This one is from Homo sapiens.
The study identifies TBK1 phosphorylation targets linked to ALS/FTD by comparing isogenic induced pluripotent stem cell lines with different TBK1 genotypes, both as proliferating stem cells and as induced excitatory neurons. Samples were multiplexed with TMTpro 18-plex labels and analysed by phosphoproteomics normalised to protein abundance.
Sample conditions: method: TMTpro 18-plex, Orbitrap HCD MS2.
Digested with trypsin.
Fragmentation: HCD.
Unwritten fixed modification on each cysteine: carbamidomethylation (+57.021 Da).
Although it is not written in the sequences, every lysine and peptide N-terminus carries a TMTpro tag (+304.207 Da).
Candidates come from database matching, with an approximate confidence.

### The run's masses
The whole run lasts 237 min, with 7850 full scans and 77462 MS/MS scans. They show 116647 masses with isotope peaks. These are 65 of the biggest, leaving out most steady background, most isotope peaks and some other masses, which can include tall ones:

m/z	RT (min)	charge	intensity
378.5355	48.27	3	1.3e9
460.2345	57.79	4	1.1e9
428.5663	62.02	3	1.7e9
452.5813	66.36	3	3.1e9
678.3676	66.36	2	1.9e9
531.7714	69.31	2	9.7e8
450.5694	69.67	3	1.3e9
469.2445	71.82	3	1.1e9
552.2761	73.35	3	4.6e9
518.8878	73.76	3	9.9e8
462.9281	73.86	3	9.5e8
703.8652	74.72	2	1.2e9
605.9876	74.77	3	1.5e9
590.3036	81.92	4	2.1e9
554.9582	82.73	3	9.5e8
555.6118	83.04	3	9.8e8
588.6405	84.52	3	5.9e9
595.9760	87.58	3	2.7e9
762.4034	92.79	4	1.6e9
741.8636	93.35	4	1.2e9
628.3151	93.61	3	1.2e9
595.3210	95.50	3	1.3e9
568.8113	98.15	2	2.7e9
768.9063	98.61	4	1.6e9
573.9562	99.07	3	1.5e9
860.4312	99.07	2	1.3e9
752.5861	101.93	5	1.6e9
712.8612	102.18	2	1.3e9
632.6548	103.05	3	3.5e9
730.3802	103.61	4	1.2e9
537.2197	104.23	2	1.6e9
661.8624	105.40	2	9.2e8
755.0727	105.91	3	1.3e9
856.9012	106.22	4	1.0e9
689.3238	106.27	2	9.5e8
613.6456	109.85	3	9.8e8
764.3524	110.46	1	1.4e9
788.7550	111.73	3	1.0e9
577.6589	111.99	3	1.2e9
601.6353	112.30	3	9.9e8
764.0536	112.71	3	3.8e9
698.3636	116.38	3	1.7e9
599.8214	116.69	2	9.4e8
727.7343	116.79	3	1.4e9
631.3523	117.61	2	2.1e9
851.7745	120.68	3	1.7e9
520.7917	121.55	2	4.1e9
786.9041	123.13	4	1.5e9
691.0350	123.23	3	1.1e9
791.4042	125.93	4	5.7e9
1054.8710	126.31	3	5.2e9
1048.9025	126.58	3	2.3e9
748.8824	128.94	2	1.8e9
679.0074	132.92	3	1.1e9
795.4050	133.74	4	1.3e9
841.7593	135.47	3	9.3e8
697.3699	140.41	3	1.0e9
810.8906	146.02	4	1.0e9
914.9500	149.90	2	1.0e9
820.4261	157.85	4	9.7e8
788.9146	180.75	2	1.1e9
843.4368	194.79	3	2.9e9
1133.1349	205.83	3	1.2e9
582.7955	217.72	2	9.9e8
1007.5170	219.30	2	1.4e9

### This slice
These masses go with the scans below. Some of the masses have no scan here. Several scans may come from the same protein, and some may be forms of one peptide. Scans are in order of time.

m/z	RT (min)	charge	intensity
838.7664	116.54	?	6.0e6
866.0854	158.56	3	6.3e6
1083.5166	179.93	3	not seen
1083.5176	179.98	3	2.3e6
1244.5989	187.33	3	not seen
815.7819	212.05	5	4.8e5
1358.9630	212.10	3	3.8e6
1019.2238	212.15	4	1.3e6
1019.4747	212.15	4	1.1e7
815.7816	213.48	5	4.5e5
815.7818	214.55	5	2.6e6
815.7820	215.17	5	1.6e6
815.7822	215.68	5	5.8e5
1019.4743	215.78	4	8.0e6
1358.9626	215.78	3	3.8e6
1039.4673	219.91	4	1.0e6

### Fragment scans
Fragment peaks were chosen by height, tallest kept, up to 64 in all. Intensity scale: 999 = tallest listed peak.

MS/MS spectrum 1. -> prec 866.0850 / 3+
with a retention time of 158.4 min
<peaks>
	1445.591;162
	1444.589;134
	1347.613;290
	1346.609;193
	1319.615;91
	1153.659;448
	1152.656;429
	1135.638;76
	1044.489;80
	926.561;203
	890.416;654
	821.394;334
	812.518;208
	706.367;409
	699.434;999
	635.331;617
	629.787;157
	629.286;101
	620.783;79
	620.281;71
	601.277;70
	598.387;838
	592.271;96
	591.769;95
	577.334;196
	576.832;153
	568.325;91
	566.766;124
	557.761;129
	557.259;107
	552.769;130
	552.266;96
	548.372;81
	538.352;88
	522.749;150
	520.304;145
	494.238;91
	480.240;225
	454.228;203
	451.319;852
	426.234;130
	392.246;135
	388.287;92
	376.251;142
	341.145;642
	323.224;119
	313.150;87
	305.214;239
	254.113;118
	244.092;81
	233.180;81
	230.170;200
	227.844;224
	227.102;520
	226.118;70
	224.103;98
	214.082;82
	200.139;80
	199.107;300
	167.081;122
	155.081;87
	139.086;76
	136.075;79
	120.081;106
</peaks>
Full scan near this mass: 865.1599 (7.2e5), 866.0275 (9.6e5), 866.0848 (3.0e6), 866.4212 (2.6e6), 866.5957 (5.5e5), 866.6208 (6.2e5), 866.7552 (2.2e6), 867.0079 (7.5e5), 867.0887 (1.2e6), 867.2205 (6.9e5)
Proposed peptides:
1) SQDADS(+79.97)PGSSGAPENLTFK 99%
Fragment ions: 120.081 is imm(F), 155.081 is internal PG, 199.107 is internal PE-CO, 226.118 is internal GAP, 227.102 is internal PE, 244.092 is internal QD, 305.214 is whole tag, 313.150 is internal SGAP, 341.145 is internal PEN, 392.246 is b1, 451.319 is y1, 454.228 is internal PENL, 520.304 is b2, 576.832 is y7 2+, 577.334 is y7 2+ M+1, 598.387 is y2, 635.331 is b3, 699.434 is y3, 706.367 is b4, 812.518 is y4, 821.394 is b5, 890.416 is b6-H3PO4, 926.561 is y5, 1044.489 is b8-H3PO4, 1135.638 is y7-NH3, 1152.656 is y7, 1153.659 is y7 M+1, 1346.609 is b12-H3PO4, 1347.613 is b12-H3PO4 M+1, 1444.589 is b12, 1445.591 is b12 M+1

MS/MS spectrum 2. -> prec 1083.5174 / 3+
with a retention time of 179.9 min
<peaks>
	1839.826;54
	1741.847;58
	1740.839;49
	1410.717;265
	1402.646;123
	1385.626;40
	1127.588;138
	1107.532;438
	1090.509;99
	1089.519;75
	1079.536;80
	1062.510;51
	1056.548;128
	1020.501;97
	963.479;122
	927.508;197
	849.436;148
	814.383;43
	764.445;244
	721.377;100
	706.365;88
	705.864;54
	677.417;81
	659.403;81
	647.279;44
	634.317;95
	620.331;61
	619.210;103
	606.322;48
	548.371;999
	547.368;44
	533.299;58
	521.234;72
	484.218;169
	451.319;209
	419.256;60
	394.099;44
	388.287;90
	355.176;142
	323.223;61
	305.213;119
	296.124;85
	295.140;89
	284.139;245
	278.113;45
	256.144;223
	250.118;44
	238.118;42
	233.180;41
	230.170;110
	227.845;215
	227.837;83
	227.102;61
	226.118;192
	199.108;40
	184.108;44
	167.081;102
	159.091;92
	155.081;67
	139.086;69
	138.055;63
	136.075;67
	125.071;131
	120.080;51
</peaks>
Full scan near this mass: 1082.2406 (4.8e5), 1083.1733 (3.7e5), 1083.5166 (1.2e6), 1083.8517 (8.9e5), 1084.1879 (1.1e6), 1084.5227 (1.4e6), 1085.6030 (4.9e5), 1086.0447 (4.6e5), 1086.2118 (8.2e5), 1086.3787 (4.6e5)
Proposed peptides:
1) NNSTQNGSPES(+79.97)PQLPWAEYSEPK 99%
Fragment ions: 136.075 is imm(Y), 159.091 is imm(W), 199.108 is internal PE-CO, 226.118 is internal PQ, 227.102 is internal PE, 256.144 is internal PW-CO, 284.139 is internal PW, 305.213 is whole tag, 355.176 is internal PWA, 394.099 is internal PES(+79.97), 419.256 is b1, 451.319 is y1, 484.218 is internal PWAE, 533.299 is b2, 548.371 is y2, 619.210 is internal PES(+79.97)PQ, 620.331 is b3, 647.279 is internal PWAEY, 659.403 is y3-H2O, 677.417 is y3, 705.864 is y9 2+, 706.365 is y9 2+ M+1, 721.377 is b4, 764.445 is y4, 849.436 is b5, 927.508 is y5, 963.479 is b6, 1020.501 is b7, 1056.548 is y6, 1062.510 is y15-H2O 2+, 1079.536 is a8, 1089.519 is b8-H2O, 1090.509 is b8-NH3, 1107.532 is b8, 1127.588 is y7, 1402.646 is b11-H3PO4, 1410.717 is y9, 1740.839 is b14-H3PO4, 1741.847 is b14-H3PO4 M+1

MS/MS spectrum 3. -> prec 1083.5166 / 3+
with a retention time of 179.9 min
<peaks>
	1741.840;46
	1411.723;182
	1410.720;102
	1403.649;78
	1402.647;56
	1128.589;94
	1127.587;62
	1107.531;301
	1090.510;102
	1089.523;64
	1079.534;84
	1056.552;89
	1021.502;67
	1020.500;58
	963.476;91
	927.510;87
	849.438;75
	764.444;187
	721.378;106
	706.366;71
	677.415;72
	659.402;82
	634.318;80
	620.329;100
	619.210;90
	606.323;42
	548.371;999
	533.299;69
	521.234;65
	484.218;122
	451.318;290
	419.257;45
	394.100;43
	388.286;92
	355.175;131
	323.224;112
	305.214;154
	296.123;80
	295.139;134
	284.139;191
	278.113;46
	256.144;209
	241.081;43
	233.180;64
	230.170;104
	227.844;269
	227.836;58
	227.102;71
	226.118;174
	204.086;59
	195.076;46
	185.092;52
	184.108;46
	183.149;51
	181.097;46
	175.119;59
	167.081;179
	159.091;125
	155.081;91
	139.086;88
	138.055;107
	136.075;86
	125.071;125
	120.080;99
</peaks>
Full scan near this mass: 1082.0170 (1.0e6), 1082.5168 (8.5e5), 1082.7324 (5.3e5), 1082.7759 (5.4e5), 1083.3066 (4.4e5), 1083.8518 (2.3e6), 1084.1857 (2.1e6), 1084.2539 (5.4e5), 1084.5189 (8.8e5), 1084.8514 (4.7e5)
Same precursor as scan 2 and at about the same time. Recurring here: scan 2's y1, y2, y3, y4, y5, y6, y7 and y9.
Proposed peptides:
1) NNSTQNGSPES(+79.97)PQLPWAEYSEPK 98%
Fragment ions: 136.075 is imm(Y), 159.091 is imm(W), 167.081 is internal SP-H2O, 185.092 is internal SP, 226.118 is internal PQ, 227.102 is internal PE, 256.144 is internal PW-CO, 284.139 is internal PW, 305.214 is whole tag, 355.175 is internal PWA, 394.100 is internal PES(+79.97), 419.257 is b1, 451.318 is y1, 484.218 is internal PWAE, 533.299 is b2, 548.371 is y2, 619.210 is internal PES(+79.97)PQ, 620.329 is b3, 659.402 is y3-H2O, 677.415 is y3, 721.378 is b4, 764.444 is y4, 849.438 is b5, 927.510 is y5, 963.476 is b6, 1020.500 is b7, 1021.502 is b7 M+1, 1056.552 is y6, 1079.534 is a8, 1089.523 is b8-H2O, 1090.510 is b8-NH3, 1107.531 is b8, 1127.587 is y7, 1402.647 is b11-H3PO4, 1403.649 is b11-H3PO4 M+1, 1410.720 is y9

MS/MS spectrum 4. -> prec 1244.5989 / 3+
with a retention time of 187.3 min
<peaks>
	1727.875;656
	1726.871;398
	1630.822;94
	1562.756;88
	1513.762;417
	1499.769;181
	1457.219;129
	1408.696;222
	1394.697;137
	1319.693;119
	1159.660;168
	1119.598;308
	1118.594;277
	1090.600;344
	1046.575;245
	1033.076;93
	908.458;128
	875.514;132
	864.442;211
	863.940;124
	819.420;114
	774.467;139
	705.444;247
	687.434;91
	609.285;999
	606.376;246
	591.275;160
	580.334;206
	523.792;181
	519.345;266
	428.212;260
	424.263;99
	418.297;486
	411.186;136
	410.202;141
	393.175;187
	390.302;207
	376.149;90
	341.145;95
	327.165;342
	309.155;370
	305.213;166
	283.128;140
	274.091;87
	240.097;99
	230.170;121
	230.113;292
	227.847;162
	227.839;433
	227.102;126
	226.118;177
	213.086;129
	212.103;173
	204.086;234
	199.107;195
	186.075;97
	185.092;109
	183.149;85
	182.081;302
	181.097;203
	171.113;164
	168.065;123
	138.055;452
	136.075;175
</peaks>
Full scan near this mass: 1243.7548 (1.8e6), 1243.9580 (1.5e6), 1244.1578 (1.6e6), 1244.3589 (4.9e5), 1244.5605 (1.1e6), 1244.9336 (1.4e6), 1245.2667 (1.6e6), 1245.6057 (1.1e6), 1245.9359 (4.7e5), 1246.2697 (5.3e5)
Proposed peptides:
1) ITSVS(+79.97)TGNLCTEEQTPPPRPEAYPIPTQTY 85%
2) ITSVST(+79.97)GNLCTEEQTPPPRPEAYPIPTQTY 15%
Fragment ions (top candidate): 136.075 is imm(Y), 182.081 is y1, 283.128 is y2, 305.213 is whole tag, 309.155 is internal QTP-H2O, 327.165 is internal QTP, 390.302 is a1, 393.175 is y3-H2O, 411.186 is y3, 418.297 is b1, 428.212 is internal PTQT, 519.345 is b2, 591.275 is y5-H2O, 606.376 is b3, 609.285 is y5, 687.434 is b4-H2O, 705.444 is b4, 774.467 is b5-H3PO4, 819.420 is y7, 863.940 is y15 2+, 864.442 is y15 2+ M+1, 875.514 is b6-H3PO4, 1046.575 is b8-H3PO4, 1159.660 is b9-H3PO4, 1319.693 is b10-H3PO4, 1726.871 is y15, 1727.875 is y15 M+1

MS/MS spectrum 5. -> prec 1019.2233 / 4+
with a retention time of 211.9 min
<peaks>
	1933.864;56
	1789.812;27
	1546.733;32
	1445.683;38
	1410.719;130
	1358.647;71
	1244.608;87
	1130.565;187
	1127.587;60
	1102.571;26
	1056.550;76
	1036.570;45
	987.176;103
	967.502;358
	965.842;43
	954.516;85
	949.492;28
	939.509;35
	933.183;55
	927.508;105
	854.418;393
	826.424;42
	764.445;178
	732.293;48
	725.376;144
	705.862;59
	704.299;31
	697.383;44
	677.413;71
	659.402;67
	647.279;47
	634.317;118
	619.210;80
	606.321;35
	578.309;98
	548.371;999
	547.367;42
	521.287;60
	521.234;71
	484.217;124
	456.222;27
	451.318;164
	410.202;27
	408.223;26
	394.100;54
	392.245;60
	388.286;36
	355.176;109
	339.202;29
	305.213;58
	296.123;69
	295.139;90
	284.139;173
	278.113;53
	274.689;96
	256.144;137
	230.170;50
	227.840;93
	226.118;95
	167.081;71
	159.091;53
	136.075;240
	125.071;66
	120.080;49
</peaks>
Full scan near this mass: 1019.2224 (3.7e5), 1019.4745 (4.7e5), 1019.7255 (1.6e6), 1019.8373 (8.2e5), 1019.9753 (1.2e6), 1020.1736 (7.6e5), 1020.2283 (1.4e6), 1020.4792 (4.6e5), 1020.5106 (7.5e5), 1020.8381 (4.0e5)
Proposed peptides:
1) SEGFELYNNSTQNGS(+79.97)PESPQLPWAEYSEPK 45%
2) SEGFELYNNSTQNGSPES(+79.97)PQLPWAEYSEPK 45%
Fragment ions (top candidate): 120.080 is imm(F), 136.075 is imm(Y), 159.091 is imm(W), 226.118 is internal PQ, 256.144 is internal PW-CO, 274.689 is y2 2+, 278.113 is internal YN, 284.139 is internal PW, 305.213 is whole tag, 339.202 is internal PQL, 355.176 is internal PWA, 392.245 is b1, 394.100 is internal S(+79.97)PE, 451.318 is y1, 484.217 is internal PWAE, 521.287 is b2, 548.371 is y2, 578.309 is b3, 647.279 is internal PWAEY, 659.402 is y3-H2O, 677.413 is y3, 697.383 is a4, 705.862 is y9 2+, 725.376 is b4, 764.445 is y4, 826.424 is a5, 854.418 is b5, 927.508 is y5, 939.509 is a6, 949.492 is b6-H2O, 967.502 is b6, 1056.550 is y6, 1102.571 is a7, 1127.587 is y7, 1130.565 is b7, 1244.608 is b8, 1358.647 is b9, 1410.719 is y9, 1445.683 is b10, 1546.733 is b11

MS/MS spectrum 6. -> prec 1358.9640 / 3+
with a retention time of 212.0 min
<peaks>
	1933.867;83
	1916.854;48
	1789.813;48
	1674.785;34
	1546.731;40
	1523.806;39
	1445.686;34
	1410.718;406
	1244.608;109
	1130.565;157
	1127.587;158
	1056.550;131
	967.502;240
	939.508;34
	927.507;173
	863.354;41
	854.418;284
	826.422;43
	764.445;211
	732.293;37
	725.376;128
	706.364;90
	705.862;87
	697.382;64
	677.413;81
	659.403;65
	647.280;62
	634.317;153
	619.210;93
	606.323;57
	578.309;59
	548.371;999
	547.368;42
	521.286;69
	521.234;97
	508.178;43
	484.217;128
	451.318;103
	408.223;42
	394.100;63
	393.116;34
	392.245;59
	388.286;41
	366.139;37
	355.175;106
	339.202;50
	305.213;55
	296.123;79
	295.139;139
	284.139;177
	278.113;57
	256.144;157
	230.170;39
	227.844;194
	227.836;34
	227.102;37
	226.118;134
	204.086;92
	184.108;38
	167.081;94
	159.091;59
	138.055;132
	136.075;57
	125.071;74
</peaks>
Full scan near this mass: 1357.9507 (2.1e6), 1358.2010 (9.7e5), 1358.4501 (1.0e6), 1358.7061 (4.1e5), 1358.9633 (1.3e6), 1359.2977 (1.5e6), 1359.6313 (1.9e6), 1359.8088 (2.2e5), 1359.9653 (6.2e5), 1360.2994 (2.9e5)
Relative to scan 2, this peptide measures about 826.34 Da heavier. The peaks in common include that scan's y2, y3, y4, y5, y6, y7, y9 and y9 2+. Moved by the same mass: scan 2's b6 to 1789.813 (b13 here), b8 to 1933.867 (b15 here).
Proposed peptides:
1) SEGFELYNNSTQN(+0.98)GSPES(+79.97)PQLPWAEYSEPK 90%
Fragment ions: 136.075 is imm(Y), 159.091 is imm(W), 226.118 is internal PQ, 227.102 is internal PE, 256.144 is internal PW-CO, 278.113 is internal YN, 284.139 is internal PW, 305.213 is whole tag, 339.202 is internal PQL, 355.175 is internal PWA, 392.245 is b1, 393.116 is internal S(+79.97)PQ, 394.100 is internal PES(+79.97), 451.318 is y1, 484.217 is internal PWAE, 521.286 is b2, 548.371 is y2, 578.309 is b3, 619.210 is internal PES(+79.97)PQ, 647.280 is internal PWAEY, 659.403 is y3-H2O, 677.413 is y3, 697.382 is a4, 705.862 is y9 2+, 706.364 is y9 2+ M+1, 725.376 is b4, 732.293 is internal PES(+79.97)PQL, 764.445 is y4, 826.422 is a5, 854.418 is b5, 927.507 is y5, 939.508 is a6, 967.502 is b6, 1056.550 is y6, 1127.587 is y7, 1130.565 is b7, 1244.608 is b8, 1410.718 is y9, 1445.686 is b10, 1523.806 is y10, 1546.731 is b11, 1674.785 is b12, 1789.813 is b13, 1916.854 is b15-NH3, 1933.867 is b15

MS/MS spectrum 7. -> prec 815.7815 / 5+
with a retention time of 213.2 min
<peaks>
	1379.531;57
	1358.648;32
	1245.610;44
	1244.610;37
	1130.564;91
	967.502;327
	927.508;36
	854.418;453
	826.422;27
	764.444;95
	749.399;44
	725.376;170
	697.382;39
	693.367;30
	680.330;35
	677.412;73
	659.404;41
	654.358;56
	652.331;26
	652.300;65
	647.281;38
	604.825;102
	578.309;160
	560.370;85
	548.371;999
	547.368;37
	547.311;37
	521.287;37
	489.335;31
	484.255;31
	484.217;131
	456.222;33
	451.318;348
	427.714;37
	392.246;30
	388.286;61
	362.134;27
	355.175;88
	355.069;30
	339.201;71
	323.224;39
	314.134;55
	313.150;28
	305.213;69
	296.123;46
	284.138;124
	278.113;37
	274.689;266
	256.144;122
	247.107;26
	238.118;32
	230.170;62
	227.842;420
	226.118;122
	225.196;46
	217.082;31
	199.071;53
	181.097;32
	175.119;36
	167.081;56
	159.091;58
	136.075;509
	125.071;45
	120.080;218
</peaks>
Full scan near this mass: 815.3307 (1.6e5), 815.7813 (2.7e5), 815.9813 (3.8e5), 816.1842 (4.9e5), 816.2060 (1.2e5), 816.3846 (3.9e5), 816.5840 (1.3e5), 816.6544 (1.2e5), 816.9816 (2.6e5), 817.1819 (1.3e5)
Proposed peptides:
1) SEGFELYNNS(+79.97)TQN(+0.98)GSPESPQLPWAEYSEPK 45%
2) SEGFELYNNSTQNGS(+79.97)PESPQLPWAEYSEPK selected as M+1 15%
3) SEGFELYNNSTQNGSPES(+79.97)PQLPWAEYSEPK selected as M+1 15%
4) another sequence or form 25%
Fragment ions (top candidate): 120.080 is imm(F), 136.075 is imm(Y), 159.091 is imm(W), 199.071 is internal ES-H2O, 217.082 is internal ES, 226.118 is internal PQ, 256.144 is internal PW-CO, 274.689 is y2 2+, 278.113 is internal YN, 284.138 is internal PW, 296.123 is internal SPE-H2O, 305.213 is whole tag, 313.150 is internal SPQ, 314.134 is internal SPE, 339.201 is internal PQL, 355.175 is internal PWA, 392.246 is b1, 451.318 is y1, 484.217 is internal PWAE, 521.287 is b2, 548.371 is y2, 578.309 is b3, 647.281 is internal PWAEY, 652.331 is internal PESPQL, 659.404 is y3-H2O, 677.412 is y3, 693.367 is internal PQLPWA, 697.382 is a4, 725.376 is b4, 764.444 is y4, 826.422 is a5, 854.418 is b5, 927.508 is y5, 967.502 is b6, 1130.564 is b7, 1244.610 is b8, 1245.610 is b8 M+1, 1358.648 is b9

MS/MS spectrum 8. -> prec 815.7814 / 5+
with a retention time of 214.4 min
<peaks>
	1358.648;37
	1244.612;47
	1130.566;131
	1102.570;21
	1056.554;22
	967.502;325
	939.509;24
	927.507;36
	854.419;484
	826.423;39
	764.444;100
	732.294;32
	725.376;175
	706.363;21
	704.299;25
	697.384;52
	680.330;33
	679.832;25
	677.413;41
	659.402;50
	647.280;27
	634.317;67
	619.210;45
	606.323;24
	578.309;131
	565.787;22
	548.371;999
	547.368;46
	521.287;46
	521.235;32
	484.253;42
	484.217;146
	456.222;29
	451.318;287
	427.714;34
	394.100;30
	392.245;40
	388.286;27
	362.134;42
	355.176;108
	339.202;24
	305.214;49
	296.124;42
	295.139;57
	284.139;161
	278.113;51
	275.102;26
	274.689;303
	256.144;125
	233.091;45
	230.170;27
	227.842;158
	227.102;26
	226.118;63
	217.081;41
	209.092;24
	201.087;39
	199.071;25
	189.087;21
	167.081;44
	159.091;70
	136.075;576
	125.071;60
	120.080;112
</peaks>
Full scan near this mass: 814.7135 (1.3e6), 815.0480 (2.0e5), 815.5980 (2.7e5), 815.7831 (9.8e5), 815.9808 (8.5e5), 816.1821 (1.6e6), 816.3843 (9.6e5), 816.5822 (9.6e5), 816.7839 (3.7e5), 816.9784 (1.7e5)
The same neutral mass as scan 6, at another charge, but 2 min later. A modification may sit on another residue here, which would move the fragments between the two sites. Recurring here: scan 6's b7, b8, y1, y2, y3, y4, y5 and y6.
Proposed peptides:
1) SEGFELYNNSTQN(+0.98)GS(+79.97)PESPQLPWAEYSEPK 70%
2) SEGFELYNNSTQNGS(+79.97)PESPQLPWAEYSEPK selected as M+1 5%
3) SEGFELYNNSTQNGSPES(+79.97)PQLPWAEYSEPK selected as M+1 5%
4) another sequence or form 20%
Fragment ions (top candidate): 120.080 is imm(F), 136.075 is imm(Y), 159.091 is imm(W), 189.087 is internal ST, 199.071 is internal ES-H2O, 201.087 is internal AE, 209.092 is internal PE-H2O, 217.081 is internal ES, 226.118 is internal PQ, 227.102 is internal PE, 256.144 is internal PW-CO, 274.689 is y2 2+, 278.113 is internal YN, 284.139 is internal PW, 305.214 is whole tag, 339.202 is internal PQL, 355.176 is internal PWA, 392.245 is b1, 394.100 is internal S(+79.97)PE, 451.318 is y1, 484.217 is internal PWAE, 521.287 is b2, 548.371 is y2, 578.309 is b3, 647.280 is internal PWAEY, 659.402 is y3-H2O, 677.413 is y3, 697.384 is a4, 725.376 is b4, 764.444 is y4, 826.423 is a5, 854.419 is b5, 927.507 is y5, 939.509 is a6, 967.502 is b6, 1056.554 is y6, 1102.570 is a7, 1130.566 is b7, 1244.612 is b8, 1358.648 is b9

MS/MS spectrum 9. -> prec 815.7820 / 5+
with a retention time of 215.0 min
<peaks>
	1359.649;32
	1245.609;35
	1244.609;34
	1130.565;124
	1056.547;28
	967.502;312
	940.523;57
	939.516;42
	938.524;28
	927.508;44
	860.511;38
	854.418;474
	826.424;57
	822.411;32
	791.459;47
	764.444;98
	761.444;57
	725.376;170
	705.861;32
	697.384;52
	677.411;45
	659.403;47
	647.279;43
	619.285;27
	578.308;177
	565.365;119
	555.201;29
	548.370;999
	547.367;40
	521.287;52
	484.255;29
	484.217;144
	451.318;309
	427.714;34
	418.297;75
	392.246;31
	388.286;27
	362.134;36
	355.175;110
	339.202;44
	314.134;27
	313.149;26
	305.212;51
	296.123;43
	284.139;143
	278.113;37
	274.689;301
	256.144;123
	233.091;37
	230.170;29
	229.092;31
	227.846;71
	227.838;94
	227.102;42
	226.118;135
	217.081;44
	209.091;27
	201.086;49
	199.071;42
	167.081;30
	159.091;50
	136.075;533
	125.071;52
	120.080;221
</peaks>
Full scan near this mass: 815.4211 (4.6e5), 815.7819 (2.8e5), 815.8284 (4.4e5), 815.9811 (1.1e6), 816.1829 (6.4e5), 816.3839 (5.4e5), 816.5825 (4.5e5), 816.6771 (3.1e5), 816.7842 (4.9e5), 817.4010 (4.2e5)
Proposed peptides:
1) SEGFELYNNSTQN(+0.98)GS(+79.97)PESPQLPWAEYSEPK 45%
2) SEGFELYNN(+0.98)STQNGS(+79.97)PESPQLPWAEYSEPK 20%
3) SEGFELYNNSTQNGS(+79.97)PESPQLPWAEYSEPK selected as M+1 5%
4) SEGFELYNNSTQNGSPES(+79.97)PQLPWAEYSEPK selected as M+1 5%
5) another sequence or form 25%
Fragment ions (top candidate): 120.080 is imm(F), 136.075 is imm(Y), 159.091 is imm(W), 199.071 is internal ES-H2O, 201.086 is internal AE, 209.091 is internal PE-H2O, 217.081 is internal ES, 226.118 is internal PQ, 227.102 is internal PE, 229.092 is internal NN, 256.144 is internal PW-CO, 274.689 is y2 2+, 278.113 is internal YN, 284.139 is internal PW, 296.123 is internal PES-H2O, 305.212 is whole tag, 313.149 is internal SPQ, 314.134 is internal PES, 339.202 is internal PQL, 355.175 is internal PWA, 392.246 is b1, 451.318 is y1, 484.217 is internal PWAE, 521.287 is b2, 548.370 is y2, 578.308 is b3, 647.279 is internal PWAEY, 659.403 is y3-H2O, 677.411 is y3, 697.384 is a4, 705.861 is y9 2+, 725.376 is b4, 764.444 is y4, 826.424 is a5, 854.418 is b5, 927.508 is y5, 967.502 is b6, 1056.547 is y6, 1130.565 is b7, 1244.609 is b8, 1245.609 is b8 M+1

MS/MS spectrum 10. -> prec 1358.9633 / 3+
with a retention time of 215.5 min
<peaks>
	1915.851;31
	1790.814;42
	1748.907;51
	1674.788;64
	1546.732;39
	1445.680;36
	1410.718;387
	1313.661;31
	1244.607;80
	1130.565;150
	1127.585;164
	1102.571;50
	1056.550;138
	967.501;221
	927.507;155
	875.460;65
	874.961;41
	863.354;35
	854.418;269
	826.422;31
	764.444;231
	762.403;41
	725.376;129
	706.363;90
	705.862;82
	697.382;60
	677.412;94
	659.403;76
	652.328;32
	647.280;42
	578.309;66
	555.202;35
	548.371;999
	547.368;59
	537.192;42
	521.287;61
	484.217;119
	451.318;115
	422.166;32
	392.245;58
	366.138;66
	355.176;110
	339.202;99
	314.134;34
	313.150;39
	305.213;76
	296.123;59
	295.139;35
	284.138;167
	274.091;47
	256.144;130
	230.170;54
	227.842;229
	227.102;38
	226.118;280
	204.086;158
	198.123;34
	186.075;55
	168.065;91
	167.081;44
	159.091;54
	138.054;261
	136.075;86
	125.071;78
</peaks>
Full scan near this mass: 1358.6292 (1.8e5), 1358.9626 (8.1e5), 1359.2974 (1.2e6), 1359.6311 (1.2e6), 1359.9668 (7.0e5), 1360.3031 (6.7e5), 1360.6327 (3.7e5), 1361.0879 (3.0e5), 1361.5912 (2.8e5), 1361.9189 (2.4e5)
The same precursor as scan 6, but 4 min later. A modification may sit on another residue here, which would move the fragments between the two sites. Recurring here: that scan's y2, y3, y4, y5, y6, y7, y9 and y9 2+.
Proposed peptides:
1) SEGFELYNNSTQN(+0.98)GS(+79.97)PESPQLPWAEYSEPK 85%
2) another sequence or form 15%
Fragment ions: 136.075 is imm(Y), 159.091 is imm(W), 198.123 is internal PQ-CO, 226.118 is internal PQ, 227.102 is internal PE, 256.144 is internal PW-CO, 284.138 is internal PW, 295.139 is internal SPQ-H2O, 296.123 is internal PES-H2O, 305.213 is whole tag, 313.150 is internal SPQ, 314.134 is internal PES, 339.202 is internal PQL, 355.176 is internal PWA, 392.245 is b1, 451.318 is y1, 484.217 is internal PWAE, 521.287 is b2, 548.371 is y2, 578.309 is b3, 647.280 is internal PWAEY, 652.328 is internal PESPQL, 659.403 is y3-H2O, 677.412 is y3, 697.382 is a4, 705.862 is y9 2+, 706.363 is y9 2+ M+1, 725.376 is b4, 762.403 is y10 2+, 764.444 is y4, 826.422 is a5, 854.418 is b5, 874.961 is y12 2+, 875.460 is y12 2+ M+1, 927.507 is y5, 967.501 is b6, 1056.550 is y6, 1102.571 is a7, 1127.585 is y7, 1130.565 is b7, 1244.607 is b8, 1313.661 is y8, 1410.718 is y9, 1445.680 is b10, 1546.732 is b11, 1674.788 is b12, 1748.907 is y12, 1915.851 is b15-H3PO4

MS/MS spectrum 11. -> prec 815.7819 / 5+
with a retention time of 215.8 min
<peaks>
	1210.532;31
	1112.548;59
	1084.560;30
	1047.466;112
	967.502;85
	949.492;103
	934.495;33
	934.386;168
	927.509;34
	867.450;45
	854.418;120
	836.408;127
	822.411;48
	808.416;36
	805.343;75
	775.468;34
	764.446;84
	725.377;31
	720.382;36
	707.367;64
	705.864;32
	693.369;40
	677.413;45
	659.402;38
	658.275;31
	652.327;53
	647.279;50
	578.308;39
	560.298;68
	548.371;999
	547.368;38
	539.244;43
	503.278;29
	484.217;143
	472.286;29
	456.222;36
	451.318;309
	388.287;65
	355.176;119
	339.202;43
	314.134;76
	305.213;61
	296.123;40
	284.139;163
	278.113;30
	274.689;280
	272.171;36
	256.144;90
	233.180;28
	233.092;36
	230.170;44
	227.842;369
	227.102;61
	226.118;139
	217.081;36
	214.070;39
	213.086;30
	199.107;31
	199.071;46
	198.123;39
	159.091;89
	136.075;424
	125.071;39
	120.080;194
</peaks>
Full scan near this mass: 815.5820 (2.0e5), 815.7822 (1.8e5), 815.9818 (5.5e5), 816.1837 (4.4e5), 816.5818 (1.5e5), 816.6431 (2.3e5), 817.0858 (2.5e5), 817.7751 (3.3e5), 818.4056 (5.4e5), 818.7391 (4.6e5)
Same neutral mass as scan 6, at another charge, but 4 min later. A modification may sit on another residue here, which would move the fragments between the two sites. Recurring here: that scan's y1, y2, y3, y4, y5 and y9 2+.
Proposed peptides:
1) S(+79.97)EGFELYNNSTQN(+0.98)GSPESPQLPWAEYSEPK 55%
2) S(+79.97)EGFELYNN(+0.98)STQNGSPESPQLPWAEYSEPK 10%
3) S(+79.97)EGFELYNNSTQNGSPESPQLPWAEYSEPK selected as M+1 5%
4) S(+79.97)EGFELYN(+0.98)NSTQNGSPESPQLPWAEYSEPK 5%
5) another sequence or form 25%
Fragment ions (top candidate): 120.080 is imm(F), 136.075 is imm(Y), 159.091 is imm(W), 198.123 is internal PQ-CO, 199.071 is internal ES-H2O, 199.107 is internal PE-CO, 217.081 is internal ES, 226.118 is internal PQ, 227.102 is internal PE, 256.144 is internal PW-CO, 274.689 is y2 2+, 278.113 is internal YN, 284.139 is internal PW, 296.123 is internal SPE-H2O, 305.213 is whole tag, 314.134 is internal SPE, 339.202 is internal PQL, 355.176 is internal PWA, 451.318 is y1, 484.217 is internal PWAE, 503.278 is b2-H3PO4, 539.244 is internal PESPQ, 548.371 is y2, 560.298 is b3-H3PO4, 647.279 is internal PWAEY, 652.327 is internal PESPQL, 658.275 is b3, 659.402 is y3-H2O, 677.413 is y3, 693.369 is internal PQLPWA, 705.864 is y9 2+, 707.367 is b4-H3PO4, 764.446 is y4, 805.343 is b4, 836.408 is b5-H3PO4, 927.509 is y5, 934.386 is b5, 949.492 is b6-H3PO4, 1047.466 is b6, 1112.548 is b7-H3PO4, 1210.532 is b7

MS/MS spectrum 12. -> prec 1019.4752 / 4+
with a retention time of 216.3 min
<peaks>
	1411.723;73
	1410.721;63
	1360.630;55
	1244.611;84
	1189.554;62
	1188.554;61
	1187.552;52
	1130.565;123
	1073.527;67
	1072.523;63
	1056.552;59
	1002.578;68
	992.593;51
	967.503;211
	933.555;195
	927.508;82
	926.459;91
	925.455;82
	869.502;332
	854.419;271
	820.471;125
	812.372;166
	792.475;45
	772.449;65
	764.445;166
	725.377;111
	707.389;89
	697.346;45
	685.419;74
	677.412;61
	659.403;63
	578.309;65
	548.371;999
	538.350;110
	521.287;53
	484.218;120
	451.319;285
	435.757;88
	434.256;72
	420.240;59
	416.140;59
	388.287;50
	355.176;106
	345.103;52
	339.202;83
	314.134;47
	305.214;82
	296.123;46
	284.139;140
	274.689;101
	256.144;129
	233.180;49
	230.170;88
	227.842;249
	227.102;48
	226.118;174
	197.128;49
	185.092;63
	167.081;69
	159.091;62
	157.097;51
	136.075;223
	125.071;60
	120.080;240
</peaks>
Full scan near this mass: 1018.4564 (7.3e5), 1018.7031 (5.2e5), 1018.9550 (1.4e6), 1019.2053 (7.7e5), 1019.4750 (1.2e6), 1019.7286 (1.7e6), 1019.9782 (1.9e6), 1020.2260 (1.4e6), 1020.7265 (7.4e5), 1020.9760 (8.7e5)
Proposed peptides:
1) SEGFELYNNS(+79.97)TQN(+0.98)GSPESPQLPWAEYSEPK 45%
2) SEGFELYNNSTQNGS(+79.97)PESPQLPWAEYSEPK selected as M+1 15%
3) SEGFELYNNSTQNGSPES(+79.97)PQLPWAEYSEPK selected as M+1 15%
4) SEGFELYNN(+0.98)S(+79.97)TQNGSPESPQLPWAEYSEPK 5%
5) another sequence or form 20%
Fragment ions (top candidate): 120.080 is imm(F), 136.075 is imm(Y), 157.097 is internal SP-CO, 159.091 is imm(W), 167.081 is internal SP-H2O, 185.092 is internal SP, 226.118 is internal PQ, 227.102 is internal PE, 256.144 is internal PW-CO, 274.689 is y2 2+, 284.139 is internal PW, 296.123 is internal SPE-H2O, 305.214 is whole tag, 314.134 is internal SPE, 339.202 is internal PQL, 355.176 is internal PWA, 451.319 is y1, 484.218 is internal PWAE, 521.287 is b2, 548.371 is y2, 578.309 is b3, 659.403 is y3-H2O, 677.412 is y3, 697.346 is y9-NH3 2+, 725.377 is b4, 764.445 is y4, 854.419 is b5, 927.508 is y5, 967.503 is b6, 1056.552 is y6, 1130.565 is b7, 1244.611 is b8, 1410.721 is y9, 1411.723 is y9 M+1

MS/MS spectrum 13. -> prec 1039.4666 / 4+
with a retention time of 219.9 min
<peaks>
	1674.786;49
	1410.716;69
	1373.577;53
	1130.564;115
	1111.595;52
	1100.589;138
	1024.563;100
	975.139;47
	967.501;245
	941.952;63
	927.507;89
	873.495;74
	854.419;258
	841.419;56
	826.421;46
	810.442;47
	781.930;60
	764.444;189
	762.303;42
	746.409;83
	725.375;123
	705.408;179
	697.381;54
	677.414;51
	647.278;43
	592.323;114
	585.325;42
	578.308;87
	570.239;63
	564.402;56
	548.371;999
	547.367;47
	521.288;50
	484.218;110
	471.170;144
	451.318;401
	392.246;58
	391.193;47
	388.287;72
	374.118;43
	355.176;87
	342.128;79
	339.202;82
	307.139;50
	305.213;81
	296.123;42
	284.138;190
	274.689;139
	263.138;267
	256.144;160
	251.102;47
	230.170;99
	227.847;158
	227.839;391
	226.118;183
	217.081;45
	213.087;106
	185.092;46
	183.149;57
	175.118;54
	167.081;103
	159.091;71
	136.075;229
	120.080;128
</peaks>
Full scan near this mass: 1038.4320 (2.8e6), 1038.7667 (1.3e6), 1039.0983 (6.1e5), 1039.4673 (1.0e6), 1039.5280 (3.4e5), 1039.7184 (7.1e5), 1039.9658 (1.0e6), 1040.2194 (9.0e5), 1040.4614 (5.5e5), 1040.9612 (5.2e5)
Relative to scan 6, the neutral mass is about 79.97 Da heavier. Recurring here: that scan's b7, b12, y1, y2, y3, y4, y5 and y9.
Proposed peptides:
1) SEGFELYNNSTQN(+0.98)GS(+79.97)PES(+79.97)PQLPWAEYSEPK 65%
2) SEGFELYNNSTQNGS(+79.97)PES(+79.97)PQLPWAEYSEPK selected as M+1 5%
3) SEGFELYNN(+0.98)STQNGS(+79.97)PES(+79.97)PQLPWAEYSEPK 5%
4) another sequence or form 25%
Fragment ions (top candidate): 120.080 is imm(F), 136.075 is imm(Y), 159.091 is imm(W), 217.081 is internal SE, 226.118 is internal PQ, 251.102 is internal YS, 256.144 is internal PW-CO, 274.689 is y2 2+, 284.138 is internal PW, 305.213 is whole tag, 339.202 is internal PQL, 355.176 is internal PWA, 391.193 is internal LYN, 392.246 is b1, 451.318 is y1, 484.218 is internal PWAE, 521.288 is b2, 548.371 is y2, 578.308 is b3, 647.278 is internal PWAEY, 677.414 is y3, 697.381 is a4, 725.375 is b4, 764.444 is y4, 826.421 is a5, 854.419 is b5, 927.507 is y5, 967.501 is b6, 1130.564 is b7, 1410.716 is y9, 1674.786 is b12

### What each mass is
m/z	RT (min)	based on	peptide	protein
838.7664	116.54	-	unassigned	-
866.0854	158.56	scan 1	SQDADS(+79.97)PGSSGAPENLTFK	AFDN
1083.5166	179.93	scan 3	NNSTQNGSPES(+79.97)PQLPWAEYSEPK	AFDN
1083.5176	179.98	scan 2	NNSTQNGSPES(+79.97)PQLPWAEYSEPK	AFDN
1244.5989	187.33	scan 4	ITSVS(+79.97)TGNLCTEEQTPPPRPEAYPIPTQTY (site uncertain)	AFDN
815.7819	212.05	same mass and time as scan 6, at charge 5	SEGFELYNNSTQN(+0.98)GSPES(+79.97)PQLPWAEYSEPK	AFDN
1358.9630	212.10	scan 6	SEGFELYNNSTQN(+0.98)GSPES(+79.97)PQLPWAEYSEPK	AFDN
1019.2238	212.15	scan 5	SEGFELYNNSTQNGS(+79.97)PESPQLPWAEYSEPK (site uncertain)	AFDN
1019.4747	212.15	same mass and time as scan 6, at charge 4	SEGFELYNNSTQN(+0.98)GSPES(+79.97)PQLPWAEYSEPK	AFDN
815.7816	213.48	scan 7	SEGFELYNNS(+79.97)TQN(+0.98)GSPESPQLPWAEYSEPK (only a guess)	AFDN, if the peptide is right
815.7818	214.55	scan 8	SEGFELYNNSTQN(+0.98)GS(+79.97)PESPQLPWAEYSEPK (uncertain)	AFDN, if the peptide is right
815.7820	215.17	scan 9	SEGFELYNNSTQN(+0.98)GS(+79.97)PESPQLPWAEYSEPK (only a guess)	AFDN, if the peptide is right
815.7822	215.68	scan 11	S(+79.97)EGFELYNNSTQN(+0.98)GSPESPQLPWAEYSEPK (uncertain)	AFDN
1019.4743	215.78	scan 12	SEGFELYNNS(+79.97)TQN(+0.98)GSPESPQLPWAEYSEPK (only a guess)	AFDN, if the peptide is right
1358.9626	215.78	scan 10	SEGFELYNNSTQN(+0.98)GS(+79.97)PESPQLPWAEYSEPK	AFDN
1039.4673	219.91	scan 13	SEGFELYNNSTQN(+0.98)GS(+79.97)PES(+79.97)PQLPWAEYSEPK (uncertain)	AFDN, if the peptide is right

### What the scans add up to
- Scans 1, 2, 3, 4, 5, 6, 10 and 11: 4 peptides of Afadin (AFDN, P55196). These scans cover residues 1126-1155, 1197-1226 and 1774-1792 of its 1824 residues. Scans 7, 8, 9, 12 and 13 may belong here too.